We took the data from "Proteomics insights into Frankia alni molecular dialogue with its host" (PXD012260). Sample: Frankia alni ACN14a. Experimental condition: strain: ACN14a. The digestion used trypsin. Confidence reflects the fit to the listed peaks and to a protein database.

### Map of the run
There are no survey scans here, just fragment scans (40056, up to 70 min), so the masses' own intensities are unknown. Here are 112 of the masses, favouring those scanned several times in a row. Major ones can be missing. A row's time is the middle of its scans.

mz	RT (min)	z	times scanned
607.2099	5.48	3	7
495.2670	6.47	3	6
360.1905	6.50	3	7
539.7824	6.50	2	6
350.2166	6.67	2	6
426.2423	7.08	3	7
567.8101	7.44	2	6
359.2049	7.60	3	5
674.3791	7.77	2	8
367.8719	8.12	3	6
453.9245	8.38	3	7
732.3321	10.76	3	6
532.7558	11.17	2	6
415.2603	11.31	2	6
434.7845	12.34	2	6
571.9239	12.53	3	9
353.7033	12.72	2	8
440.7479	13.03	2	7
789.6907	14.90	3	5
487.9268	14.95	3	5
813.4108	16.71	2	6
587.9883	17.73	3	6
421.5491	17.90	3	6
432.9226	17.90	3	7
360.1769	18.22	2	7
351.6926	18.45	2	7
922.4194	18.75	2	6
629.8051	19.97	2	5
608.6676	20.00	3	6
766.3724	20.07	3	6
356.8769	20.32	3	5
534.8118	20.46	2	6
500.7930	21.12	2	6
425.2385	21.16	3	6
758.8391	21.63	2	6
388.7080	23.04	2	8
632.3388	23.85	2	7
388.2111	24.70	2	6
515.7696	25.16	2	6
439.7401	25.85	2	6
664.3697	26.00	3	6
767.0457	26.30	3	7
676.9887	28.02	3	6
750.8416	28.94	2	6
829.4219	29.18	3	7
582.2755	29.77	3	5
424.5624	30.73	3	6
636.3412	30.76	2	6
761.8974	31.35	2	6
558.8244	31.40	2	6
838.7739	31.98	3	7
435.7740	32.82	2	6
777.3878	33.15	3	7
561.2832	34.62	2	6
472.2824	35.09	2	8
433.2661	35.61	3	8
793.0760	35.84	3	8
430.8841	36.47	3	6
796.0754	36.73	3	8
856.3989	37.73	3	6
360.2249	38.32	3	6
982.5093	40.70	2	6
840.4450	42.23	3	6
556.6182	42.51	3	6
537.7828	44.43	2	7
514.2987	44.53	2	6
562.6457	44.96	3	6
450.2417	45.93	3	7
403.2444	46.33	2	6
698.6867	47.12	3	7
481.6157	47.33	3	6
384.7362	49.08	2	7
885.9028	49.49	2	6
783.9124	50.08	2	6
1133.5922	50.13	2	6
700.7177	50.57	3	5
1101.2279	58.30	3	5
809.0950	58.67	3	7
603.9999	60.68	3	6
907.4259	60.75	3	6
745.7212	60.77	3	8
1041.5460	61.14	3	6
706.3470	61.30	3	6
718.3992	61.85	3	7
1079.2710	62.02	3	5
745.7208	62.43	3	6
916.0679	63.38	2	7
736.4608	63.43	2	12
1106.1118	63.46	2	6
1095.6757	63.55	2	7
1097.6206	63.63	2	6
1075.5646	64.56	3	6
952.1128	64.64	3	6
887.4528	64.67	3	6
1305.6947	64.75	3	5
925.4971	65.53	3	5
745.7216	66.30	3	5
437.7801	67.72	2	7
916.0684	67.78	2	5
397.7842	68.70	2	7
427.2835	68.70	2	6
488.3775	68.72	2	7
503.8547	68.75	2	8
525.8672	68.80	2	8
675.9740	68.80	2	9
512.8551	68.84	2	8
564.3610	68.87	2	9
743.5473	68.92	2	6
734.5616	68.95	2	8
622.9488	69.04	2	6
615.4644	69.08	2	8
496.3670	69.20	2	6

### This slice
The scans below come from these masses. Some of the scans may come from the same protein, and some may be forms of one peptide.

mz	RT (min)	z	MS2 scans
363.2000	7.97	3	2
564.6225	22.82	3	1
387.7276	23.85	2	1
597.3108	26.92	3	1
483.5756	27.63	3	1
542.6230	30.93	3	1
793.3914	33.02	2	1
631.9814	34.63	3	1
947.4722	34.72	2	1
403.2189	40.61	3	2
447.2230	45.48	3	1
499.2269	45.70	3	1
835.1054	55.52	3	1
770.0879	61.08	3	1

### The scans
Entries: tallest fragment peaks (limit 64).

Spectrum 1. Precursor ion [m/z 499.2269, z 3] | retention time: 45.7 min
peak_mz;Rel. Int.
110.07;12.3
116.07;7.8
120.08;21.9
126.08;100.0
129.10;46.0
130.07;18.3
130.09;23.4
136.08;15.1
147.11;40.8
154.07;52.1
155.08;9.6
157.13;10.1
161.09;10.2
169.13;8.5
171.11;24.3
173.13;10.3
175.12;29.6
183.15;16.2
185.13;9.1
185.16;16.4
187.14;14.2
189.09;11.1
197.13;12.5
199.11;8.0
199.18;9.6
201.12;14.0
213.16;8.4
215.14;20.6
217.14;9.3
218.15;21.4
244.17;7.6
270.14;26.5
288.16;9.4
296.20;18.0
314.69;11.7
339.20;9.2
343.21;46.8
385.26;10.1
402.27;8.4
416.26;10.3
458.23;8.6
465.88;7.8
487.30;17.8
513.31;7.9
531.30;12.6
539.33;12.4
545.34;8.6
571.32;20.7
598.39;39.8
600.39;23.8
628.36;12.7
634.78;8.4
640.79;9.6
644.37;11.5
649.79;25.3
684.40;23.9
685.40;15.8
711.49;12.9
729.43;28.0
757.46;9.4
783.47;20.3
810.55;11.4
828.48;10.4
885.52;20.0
Best match: unknown

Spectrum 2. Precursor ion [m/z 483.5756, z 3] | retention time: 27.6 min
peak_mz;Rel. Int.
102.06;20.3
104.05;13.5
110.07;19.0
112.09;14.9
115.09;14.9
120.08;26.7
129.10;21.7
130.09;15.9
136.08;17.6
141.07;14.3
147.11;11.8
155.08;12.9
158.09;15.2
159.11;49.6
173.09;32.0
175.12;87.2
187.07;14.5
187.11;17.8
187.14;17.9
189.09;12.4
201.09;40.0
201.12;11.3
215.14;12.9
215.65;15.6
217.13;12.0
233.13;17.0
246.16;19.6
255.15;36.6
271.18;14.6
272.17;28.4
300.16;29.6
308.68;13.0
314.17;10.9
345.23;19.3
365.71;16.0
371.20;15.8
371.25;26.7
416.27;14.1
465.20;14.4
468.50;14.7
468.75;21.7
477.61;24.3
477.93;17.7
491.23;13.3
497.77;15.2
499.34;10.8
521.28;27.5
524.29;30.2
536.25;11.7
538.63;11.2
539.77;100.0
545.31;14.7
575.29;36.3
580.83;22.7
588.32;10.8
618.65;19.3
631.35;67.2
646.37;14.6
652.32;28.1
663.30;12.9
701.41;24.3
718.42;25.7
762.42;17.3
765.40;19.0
Best match: ADLAPYSDADVRR
Certainty: 99%
Also possible: -
Ion assignments: 175.12 = y1, 215.65 = y3 2+, 308.68 = y5 2+, 491.23 = y8 2+, 539.77 = y9 2+, 575.29 = y10 2+, 187.07 = b2, 300.16 = b3, 158.09 = y1-NH3, 371.20 = internal DVR, 112.09 = imm(R-NH3), 136.08 = imm(Y)

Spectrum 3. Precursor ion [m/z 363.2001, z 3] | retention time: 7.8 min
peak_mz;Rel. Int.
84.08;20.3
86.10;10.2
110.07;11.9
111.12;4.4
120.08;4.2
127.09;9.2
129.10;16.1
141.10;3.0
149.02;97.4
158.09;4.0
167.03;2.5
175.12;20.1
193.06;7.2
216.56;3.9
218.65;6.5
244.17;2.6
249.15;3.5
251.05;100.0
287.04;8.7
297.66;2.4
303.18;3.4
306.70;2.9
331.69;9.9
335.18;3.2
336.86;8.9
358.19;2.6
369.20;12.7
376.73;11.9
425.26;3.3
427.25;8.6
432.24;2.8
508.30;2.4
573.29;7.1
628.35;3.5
Best match: unidentified

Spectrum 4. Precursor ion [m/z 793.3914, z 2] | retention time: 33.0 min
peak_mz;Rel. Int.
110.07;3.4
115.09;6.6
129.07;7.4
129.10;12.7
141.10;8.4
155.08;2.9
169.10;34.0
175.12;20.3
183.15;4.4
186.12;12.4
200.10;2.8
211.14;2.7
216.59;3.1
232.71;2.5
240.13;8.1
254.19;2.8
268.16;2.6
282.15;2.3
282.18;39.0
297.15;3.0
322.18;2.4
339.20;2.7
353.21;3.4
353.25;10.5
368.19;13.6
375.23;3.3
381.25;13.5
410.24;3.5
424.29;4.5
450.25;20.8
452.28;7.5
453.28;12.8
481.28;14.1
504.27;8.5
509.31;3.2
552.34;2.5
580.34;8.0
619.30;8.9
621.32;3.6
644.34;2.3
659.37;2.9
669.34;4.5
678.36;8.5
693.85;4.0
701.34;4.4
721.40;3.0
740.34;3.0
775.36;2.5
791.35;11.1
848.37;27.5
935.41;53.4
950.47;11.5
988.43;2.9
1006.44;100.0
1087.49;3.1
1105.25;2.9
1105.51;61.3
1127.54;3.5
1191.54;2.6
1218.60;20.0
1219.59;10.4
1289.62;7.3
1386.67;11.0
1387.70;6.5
Best match: GAAPALVASGGDDETVR
Certainty: 99%
Also possible: -
Ion assignments: 175.12 = y1, 375.23 = y3, 504.27 = y4, 619.30 = y5, 791.35 = y7, 848.37 = y8, 935.41 = y9, 1006.44 = y10, 1105.51 = y11, 1218.60 = y12, 1289.62 = y13, 1386.67 = y14, 693.85 = y14 2+, 129.07 = b2, 200.10 = b3, 297.15 = b4, 368.19 = b5, 481.28 = b6, 580.34 = b7, 988.43 = y10-H2O, 1087.49 = y11-H2O, 453.28 = a6, 141.10 = internal AP-CO, 169.10 = internal AP, 240.13 = internal AAP, 282.18 = internal PAL, 381.25 = internal PALV, 452.28 = internal PALVA

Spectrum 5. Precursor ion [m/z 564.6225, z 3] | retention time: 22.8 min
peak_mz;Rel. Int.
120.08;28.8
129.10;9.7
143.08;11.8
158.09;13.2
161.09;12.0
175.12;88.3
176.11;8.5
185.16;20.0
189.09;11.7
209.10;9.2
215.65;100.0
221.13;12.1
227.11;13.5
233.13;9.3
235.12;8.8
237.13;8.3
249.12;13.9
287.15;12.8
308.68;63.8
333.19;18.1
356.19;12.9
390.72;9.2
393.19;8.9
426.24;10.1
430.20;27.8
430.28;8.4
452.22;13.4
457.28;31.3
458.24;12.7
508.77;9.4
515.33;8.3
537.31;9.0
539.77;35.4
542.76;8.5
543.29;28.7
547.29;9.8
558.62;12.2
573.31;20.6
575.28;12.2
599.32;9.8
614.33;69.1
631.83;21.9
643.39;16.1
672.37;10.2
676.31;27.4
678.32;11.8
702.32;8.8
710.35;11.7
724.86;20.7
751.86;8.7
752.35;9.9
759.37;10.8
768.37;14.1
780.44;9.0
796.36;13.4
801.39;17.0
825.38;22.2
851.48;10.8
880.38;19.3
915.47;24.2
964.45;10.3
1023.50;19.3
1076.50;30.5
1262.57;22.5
Against scan 2, the neutral mass is about 243.14 Da heavier. Recurring here: scan 2's y1, y3 2+, y5 2+, y9 2+ and y10 2+. Moved by the same mass: scan 2's b2 to 430.20 (b4 here), b3 to 543.29 (b5 here).
Best match: SRADLAPYSDADVRR
Certainty: 99%
Also possible: -
Ion assignments: 175.12 = y1, 430.28 = y3, 215.65 = y3 2+, 308.68 = y5 2+, 539.77 = y9 2+, 575.28 = y10 2+, 631.83 = y11 2+, 724.86 = y13 2+, 158.09 = b3 2+, 430.20 = b4, 543.29 = b5, 614.33 = b6, 356.19 = b7 2+, 1076.50 = b10, 1262.57 = b12, 759.37 = b14 2+, 801.39 = y7-NH3, 964.45 = y8-NH3, 227.11 = b2-NH3, 558.62 = parent-H2O 3+

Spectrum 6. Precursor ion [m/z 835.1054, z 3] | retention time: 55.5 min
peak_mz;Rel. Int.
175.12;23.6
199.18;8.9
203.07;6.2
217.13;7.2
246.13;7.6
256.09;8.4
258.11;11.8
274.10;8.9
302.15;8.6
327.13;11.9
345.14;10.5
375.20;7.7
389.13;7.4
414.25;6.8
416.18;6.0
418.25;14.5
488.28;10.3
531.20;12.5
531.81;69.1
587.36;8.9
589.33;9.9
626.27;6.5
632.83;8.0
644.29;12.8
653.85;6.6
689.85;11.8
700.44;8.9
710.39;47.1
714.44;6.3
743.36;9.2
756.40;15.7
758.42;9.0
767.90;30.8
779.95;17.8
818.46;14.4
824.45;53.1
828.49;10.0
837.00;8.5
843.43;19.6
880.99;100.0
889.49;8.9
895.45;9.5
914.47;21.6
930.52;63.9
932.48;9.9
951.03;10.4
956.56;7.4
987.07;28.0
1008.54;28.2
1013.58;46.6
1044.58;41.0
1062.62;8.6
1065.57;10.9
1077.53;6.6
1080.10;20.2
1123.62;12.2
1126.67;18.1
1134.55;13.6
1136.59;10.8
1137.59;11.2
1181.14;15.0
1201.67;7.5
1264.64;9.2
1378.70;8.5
Best match: AADSADLVILDLEDGVAPPARPAAR
Certainty: 90%
Also possible: -
Ion assignments: 175.12 = y1, 414.25 = y4, 418.25 = y8 2+, 1062.62 = y11, 531.81 = y11 2+, 589.33 = y12 2+, 653.85 = y13 2+, 710.39 = y14 2+, 767.90 = y15 2+, 824.45 = y16 2+, 880.99 = y17 2+, 930.52 = y18 2+, 987.07 = y19 2+, 1044.58 = y20 2+, 1080.10 = y21 2+, 258.11 = b3, 345.14 = b4, 416.18 = b5, 531.20 = b6, 644.29 = b7, 743.36 = b8, 818.46 = y8-NH3, 889.49 = y9-NH3, 327.13 = b4-H2O, 626.27 = b7-H2O, 203.07 = internal DS, 389.13 = internal DSAD

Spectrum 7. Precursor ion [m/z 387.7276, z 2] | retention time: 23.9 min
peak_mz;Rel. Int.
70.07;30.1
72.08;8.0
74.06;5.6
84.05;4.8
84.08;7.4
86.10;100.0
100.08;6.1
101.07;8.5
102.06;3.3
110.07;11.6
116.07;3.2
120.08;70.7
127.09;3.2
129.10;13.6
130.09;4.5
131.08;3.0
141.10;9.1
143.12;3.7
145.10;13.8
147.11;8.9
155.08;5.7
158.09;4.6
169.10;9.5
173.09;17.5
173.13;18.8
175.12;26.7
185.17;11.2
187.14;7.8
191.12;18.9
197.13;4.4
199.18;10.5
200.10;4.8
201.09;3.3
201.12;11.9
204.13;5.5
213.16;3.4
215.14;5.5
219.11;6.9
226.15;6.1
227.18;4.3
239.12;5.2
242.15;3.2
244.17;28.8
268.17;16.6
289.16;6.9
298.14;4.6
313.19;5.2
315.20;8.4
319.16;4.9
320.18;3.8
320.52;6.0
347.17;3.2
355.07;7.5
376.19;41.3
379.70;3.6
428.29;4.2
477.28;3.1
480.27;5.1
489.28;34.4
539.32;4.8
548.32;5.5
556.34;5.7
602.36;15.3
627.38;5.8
Best match: ATLLSGGR
Certainty: 99%
Also possible: -
Ion assignments: 175.12 = y1, 289.16 = y3, 376.19 = y4, 489.28 = y5, 602.36 = y6, 173.09 = b2, 158.09 = y1-NH3, 155.08 = b2-H2O, 268.17 = b3-H2O, 145.10 = a2, 74.06 = imm(T), 86.10 = imm(L/I)

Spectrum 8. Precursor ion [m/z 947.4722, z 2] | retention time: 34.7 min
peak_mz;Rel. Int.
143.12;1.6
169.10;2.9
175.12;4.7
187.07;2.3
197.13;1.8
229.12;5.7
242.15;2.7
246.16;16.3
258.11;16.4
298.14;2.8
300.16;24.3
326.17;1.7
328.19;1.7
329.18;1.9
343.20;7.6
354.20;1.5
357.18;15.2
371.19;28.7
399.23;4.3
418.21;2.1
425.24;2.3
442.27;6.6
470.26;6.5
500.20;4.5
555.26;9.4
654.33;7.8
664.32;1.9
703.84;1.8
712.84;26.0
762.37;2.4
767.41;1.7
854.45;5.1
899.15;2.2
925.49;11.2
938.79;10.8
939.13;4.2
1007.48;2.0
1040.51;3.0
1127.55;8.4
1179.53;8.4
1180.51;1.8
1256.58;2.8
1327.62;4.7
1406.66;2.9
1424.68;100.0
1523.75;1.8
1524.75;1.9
Best match: LDAAVPAESDASIVHGDAR
Certainty: 99%
Also possible: -
Ion assignments: 175.12 = y1, 246.16 = y2, 418.21 = y4, 555.26 = y5, 654.33 = y6, 854.45 = y8, 925.49 = y9, 1040.51 = y10, 1127.55 = y11, 1256.58 = y12, 1327.62 = y13, 664.32 = y13 2+, 1424.68 = y14, 712.84 = y14 2+, 1523.75 = y15, 762.37 = y15 2+, 229.12 = b2, 300.16 = b3, 371.19 = b4, 470.26 = b5, 1406.66 = y14-H2O, 703.84 = y14-H2O 2+, 343.20 = a4, 442.27 = a5, 169.10 = internal PA, 187.07 = internal DA, 197.13 = internal VP, 242.15 = internal AAV, 258.11 = internal DAA, 298.14 = internal PAE, 357.18 = internal DAAV, 500.20 = internal PAESD, 1524.75 = y15 13C

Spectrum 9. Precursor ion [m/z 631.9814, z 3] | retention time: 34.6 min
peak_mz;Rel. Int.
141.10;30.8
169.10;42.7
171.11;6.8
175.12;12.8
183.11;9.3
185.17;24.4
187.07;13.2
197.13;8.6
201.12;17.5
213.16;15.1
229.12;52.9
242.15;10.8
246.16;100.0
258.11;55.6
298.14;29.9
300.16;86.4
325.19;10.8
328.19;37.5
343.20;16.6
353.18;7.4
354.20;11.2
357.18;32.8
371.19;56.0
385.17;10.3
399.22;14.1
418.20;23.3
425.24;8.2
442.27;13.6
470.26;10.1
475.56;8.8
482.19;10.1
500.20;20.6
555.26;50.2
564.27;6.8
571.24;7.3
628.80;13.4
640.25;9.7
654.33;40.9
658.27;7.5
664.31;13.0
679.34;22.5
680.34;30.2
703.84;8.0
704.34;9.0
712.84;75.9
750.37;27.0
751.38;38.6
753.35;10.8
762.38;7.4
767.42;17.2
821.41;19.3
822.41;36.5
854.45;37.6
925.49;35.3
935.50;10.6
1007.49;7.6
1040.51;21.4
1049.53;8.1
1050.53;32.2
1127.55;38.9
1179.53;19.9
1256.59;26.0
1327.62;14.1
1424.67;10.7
Same neutral mass as scan 8, in a different charge state and at about the same time. The peaks in common include scan 8's y9, y11, y12, y13, y13 2+, y14, y14 2+ and y15 2+.
Best match: LDAAVPAESDASIVHGDAR
Certainty: 99%
Also possible: -
Ion assignments: 175.12 = y1, 246.16 = y2, 418.20 = y4, 555.26 = y5, 654.33 = y6, 767.42 = y7, 854.45 = y8, 925.49 = y9, 1127.55 = y11, 564.27 = y11 2+, 1256.59 = y12, 628.80 = y12 2+, 1327.62 = y13, 664.31 = y13 2+, 1424.67 = y14, 712.84 = y14 2+, 762.38 = y15 2+, 229.12 = b2, 300.16 = b3, 371.19 = b4, 470.26 = b5, 703.84 = y14-H2O 2+, 353.18 = b4-H2O, 201.12 = a2, 343.20 = a4, 442.27 = a5, 141.10 = internal PA-CO, 169.10 = internal PA, 171.11 = internal AV, 187.07 = internal DA, 197.13 = internal VP, 242.15 = internal AAV, 258.11 = internal DAA, 298.14 = internal PAE, 357.18 = internal DAAV, 385.17 = internal PAES, 500.20 = internal PAESD, 571.24 = internal PAESDA, 704.34 = y14-H2O 2+ 13C
Looks chimeric with: VLDLAAGTATSSR (2+, m/z 631.34): 213.16 = b2, 328.19 = b3, 679.34 = y7, 750.37 = y8, 821.41 = y9, 1049.53 = y11

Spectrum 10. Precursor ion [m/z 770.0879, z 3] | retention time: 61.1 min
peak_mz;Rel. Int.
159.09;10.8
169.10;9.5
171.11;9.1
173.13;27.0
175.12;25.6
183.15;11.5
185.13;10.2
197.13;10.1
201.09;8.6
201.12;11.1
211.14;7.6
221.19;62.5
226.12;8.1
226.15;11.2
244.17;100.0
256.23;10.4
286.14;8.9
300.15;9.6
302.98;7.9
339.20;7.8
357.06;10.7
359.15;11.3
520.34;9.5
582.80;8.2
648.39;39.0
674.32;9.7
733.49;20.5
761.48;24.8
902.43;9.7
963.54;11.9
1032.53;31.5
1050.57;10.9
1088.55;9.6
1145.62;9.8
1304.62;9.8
Best match: no confident match

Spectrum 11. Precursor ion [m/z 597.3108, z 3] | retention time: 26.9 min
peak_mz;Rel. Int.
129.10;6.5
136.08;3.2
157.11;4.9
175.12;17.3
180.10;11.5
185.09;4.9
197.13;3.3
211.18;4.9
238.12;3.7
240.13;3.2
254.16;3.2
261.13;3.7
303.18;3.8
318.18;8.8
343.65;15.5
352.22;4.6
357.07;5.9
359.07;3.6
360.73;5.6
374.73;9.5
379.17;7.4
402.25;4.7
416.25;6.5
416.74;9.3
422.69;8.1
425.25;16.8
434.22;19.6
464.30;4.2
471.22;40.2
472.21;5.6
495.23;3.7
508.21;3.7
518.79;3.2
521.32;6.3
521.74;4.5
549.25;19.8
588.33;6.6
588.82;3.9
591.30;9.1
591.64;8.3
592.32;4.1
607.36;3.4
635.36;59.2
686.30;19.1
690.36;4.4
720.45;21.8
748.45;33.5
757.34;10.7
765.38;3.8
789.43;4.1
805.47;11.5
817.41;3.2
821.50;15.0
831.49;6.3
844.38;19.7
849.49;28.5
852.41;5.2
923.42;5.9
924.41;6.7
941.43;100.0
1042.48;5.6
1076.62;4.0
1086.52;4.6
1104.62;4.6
Best match: RPPLGNLTPSAHDMQR
Certainty: 99%
Also possible: -
Ion assignments: 175.12 = y1, 303.18 = y2, 434.22 = y3, 549.25 = y4, 686.30 = y5, 343.65 = y5 2+, 757.34 = y6, 379.17 = y6 2+, 844.38 = y7, 422.69 = y7 2+, 941.43 = y8, 471.22 = y8 2+, 1042.48 = y9, 521.74 = y9 2+, 817.41 = y15 2+, 254.16 = b2, 464.30 = b4, 521.32 = b5, 635.36 = b6, 318.18 = b6 2+, 748.45 = b7, 374.73 = b7 2+, 849.49 = b8, 425.25 = b8 2+, 1104.62 = b11, 157.11 = y1-H2O, 923.42 = y8-H2O, 416.25 = b8-H2O 2+, 416.74 = b8-NH3 2+, 607.36 = a6, 720.45 = a7, 821.50 = a8, 1076.62 = a11, 591.30 = parent-H2O 3+, 185.09 = internal PS, 508.21 = internal PSAHD

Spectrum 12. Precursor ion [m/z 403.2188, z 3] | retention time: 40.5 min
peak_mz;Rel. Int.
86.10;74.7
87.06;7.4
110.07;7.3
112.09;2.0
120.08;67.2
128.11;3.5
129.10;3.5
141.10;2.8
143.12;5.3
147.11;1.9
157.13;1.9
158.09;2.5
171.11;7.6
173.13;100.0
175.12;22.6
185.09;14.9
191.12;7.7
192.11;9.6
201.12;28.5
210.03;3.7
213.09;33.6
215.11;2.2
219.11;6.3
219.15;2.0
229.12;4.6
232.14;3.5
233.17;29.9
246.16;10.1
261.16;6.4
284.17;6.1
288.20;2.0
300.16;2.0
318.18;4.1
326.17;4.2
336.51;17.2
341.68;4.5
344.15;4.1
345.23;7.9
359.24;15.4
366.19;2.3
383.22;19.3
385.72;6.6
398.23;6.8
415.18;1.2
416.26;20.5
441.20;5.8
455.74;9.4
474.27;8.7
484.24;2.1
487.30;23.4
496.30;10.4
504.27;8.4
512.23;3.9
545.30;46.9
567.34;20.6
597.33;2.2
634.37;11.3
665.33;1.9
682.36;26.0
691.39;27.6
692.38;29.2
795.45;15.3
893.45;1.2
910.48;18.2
Best match: SLPDLDALHAR
Certainty: 99%
Also possible: -
Ion assignments: 175.12 = y1, 246.16 = y2, 383.22 = y3, 192.11 = y3 2+, 496.30 = y4, 567.34 = y5, 284.17 = y5 2+, 682.36 = y6, 341.68 = y6 2+, 795.45 = y7, 398.23 = y7 2+, 910.48 = y8, 455.74 = y8 2+, 504.27 = y9 2+, 336.51 = y9 3+, 201.12 = b2, 158.09 = y1-NH3, 366.19 = y3-NH3, 665.33 = y6-NH3, 893.45 = y8-NH3, 173.13 = a2, 185.09 = internal PD-CO, 213.09 = internal PD, 229.12 = internal DL, 300.16 = internal LDA, 326.17 = internal LPD, 344.15 = internal DLD, 415.18 = internal DLDA, 441.20 = internal PDLD, 512.23 = internal PDLDA, 86.10 = imm(L/I), 110.07 = imm(H), 112.09 = imm(R-NH3)

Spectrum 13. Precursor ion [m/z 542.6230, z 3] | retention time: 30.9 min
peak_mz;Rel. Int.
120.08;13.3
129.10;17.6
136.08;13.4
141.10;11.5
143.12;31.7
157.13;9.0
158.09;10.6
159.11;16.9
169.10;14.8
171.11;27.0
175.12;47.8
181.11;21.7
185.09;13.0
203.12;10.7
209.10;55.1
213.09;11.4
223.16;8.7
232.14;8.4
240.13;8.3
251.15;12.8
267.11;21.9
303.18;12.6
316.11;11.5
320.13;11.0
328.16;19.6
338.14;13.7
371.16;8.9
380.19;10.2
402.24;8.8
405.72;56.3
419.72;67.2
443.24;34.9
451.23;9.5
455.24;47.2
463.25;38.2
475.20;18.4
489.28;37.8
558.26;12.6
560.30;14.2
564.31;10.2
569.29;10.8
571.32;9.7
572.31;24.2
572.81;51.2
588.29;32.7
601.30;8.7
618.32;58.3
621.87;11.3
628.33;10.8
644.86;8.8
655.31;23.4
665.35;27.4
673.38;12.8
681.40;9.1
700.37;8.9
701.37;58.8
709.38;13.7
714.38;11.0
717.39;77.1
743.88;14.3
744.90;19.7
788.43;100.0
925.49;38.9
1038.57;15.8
Best match: HAEHLLHAVESVAGR
Certainty: 99%
Also possible: -
Ion assignments: 175.12 = y1, 232.14 = y2, 303.18 = y3, 402.24 = y4, 489.28 = y5, 618.32 = y6, 717.39 = y7, 788.43 = y8, 925.49 = y9, 463.25 = y9 2+, 1038.57 = y10, 644.86 = y12 2+, 709.38 = y13 2+, 744.90 = y14 2+, 209.10 = b2, 338.14 = b3, 475.20 = b4, 588.29 = b5, 701.37 = b6, 419.72 = b7 2+, 455.24 = b8 2+, 569.29 = b10 2+, 158.09 = y1-NH3, 601.30 = y6-NH3, 320.13 = b3-H2O, 181.11 = a2, 560.30 = a5, 673.38 = a6, 143.12 = internal AV-CO, 171.11 = internal AV, 223.16 = internal HL-CO, 251.15 = internal HL, 380.19 = internal EHL

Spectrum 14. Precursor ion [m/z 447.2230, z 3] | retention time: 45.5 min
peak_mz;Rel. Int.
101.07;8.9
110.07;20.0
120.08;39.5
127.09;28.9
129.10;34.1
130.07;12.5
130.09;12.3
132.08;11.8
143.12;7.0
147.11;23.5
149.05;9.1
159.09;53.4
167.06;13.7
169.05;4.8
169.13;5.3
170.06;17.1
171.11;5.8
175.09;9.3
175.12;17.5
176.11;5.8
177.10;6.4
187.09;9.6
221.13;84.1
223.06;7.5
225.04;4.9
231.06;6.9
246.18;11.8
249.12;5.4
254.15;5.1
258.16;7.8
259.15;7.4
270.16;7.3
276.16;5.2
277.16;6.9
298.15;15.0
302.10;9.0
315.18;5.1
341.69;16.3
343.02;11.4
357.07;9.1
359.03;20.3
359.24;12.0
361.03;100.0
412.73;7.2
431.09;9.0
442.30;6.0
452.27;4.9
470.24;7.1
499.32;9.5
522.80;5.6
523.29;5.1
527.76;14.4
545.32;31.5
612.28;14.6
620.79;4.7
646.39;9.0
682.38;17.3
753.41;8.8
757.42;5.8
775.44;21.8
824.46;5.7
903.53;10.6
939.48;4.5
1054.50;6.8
Best match: VWDDAAHWALR
Certainty: 99%
Also possible: -
Ion assignments: 175.12 = y1, 359.24 = y3, 545.32 = y4, 682.38 = y5, 341.69 = y5 2+, 753.41 = y6, 824.46 = y7, 412.73 = y7 2+, 939.48 = y8, 470.24 = y8 2+, 1054.50 = y9, 527.76 = y9 2+, 620.79 = y10 2+, 612.28 = y10-NH3 2+, 302.10 = internal DDA, 110.07 = imm(H), 159.09 = imm(W)

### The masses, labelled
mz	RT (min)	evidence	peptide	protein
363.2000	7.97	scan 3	unassigned	-
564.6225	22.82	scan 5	SRADLAPYSDADVRR	Acyl-CoA dehydrogenase (Q0RG65)
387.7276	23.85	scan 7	ATLLSGGR	Acyl-CoA dehydrogenase (Q0RG65)
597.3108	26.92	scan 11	RPPLGNLTPSAHDMQR	Acyl-CoA dehydrogenase (Q0RG65)
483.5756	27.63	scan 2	ADLAPYSDADVRR	Acyl-CoA dehydrogenase (Q0RG65)
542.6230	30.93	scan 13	HAEHLLHAVESVAGR	citE
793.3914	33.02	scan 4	GAAPALVASGGDDETVR	Serine/threonine-protein kinase pkwA (Q0RED6)
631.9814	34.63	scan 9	LDAAVPAESDASIVHGDAR	Acyl-CoA dehydrogenase (Q0RG65)
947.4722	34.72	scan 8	LDAAVPAESDASIVHGDAR	Acyl-CoA dehydrogenase (Q0RG65)
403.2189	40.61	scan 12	SLPDLDALHAR	Acyl-CoA dehydrogenase (Q0RG65)
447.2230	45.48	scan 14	VWDDAAHWALR	Acyl-CoA dehydrogenase (Q0RG65)
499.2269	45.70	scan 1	unassigned	-
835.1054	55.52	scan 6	AADSADLVILDLEDGVAPPARPAAR	citE
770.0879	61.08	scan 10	unassigned	-

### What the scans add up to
- Scans 2, 5, 7, 8, 9, 11, 12 and 14: 7 peptides of Acyl-CoA dehydrogenase (FRAAL4883, Q0RG65). These scans cover residues 60-67, 74-100, 145-159 and 209-238 of its 369 residues.
- Scans 6 and 13: 2 peptides of Citrate lyase beta chain (PRO-3S)-CITE (CITRASE) (CITRATASE) (CITRITASE) (CITRIDESMOLASE) (CITRASE ALDOLASE) (citE, Q0RL44). These scans cover residues 48-72 and 286-300 of its 300 residues.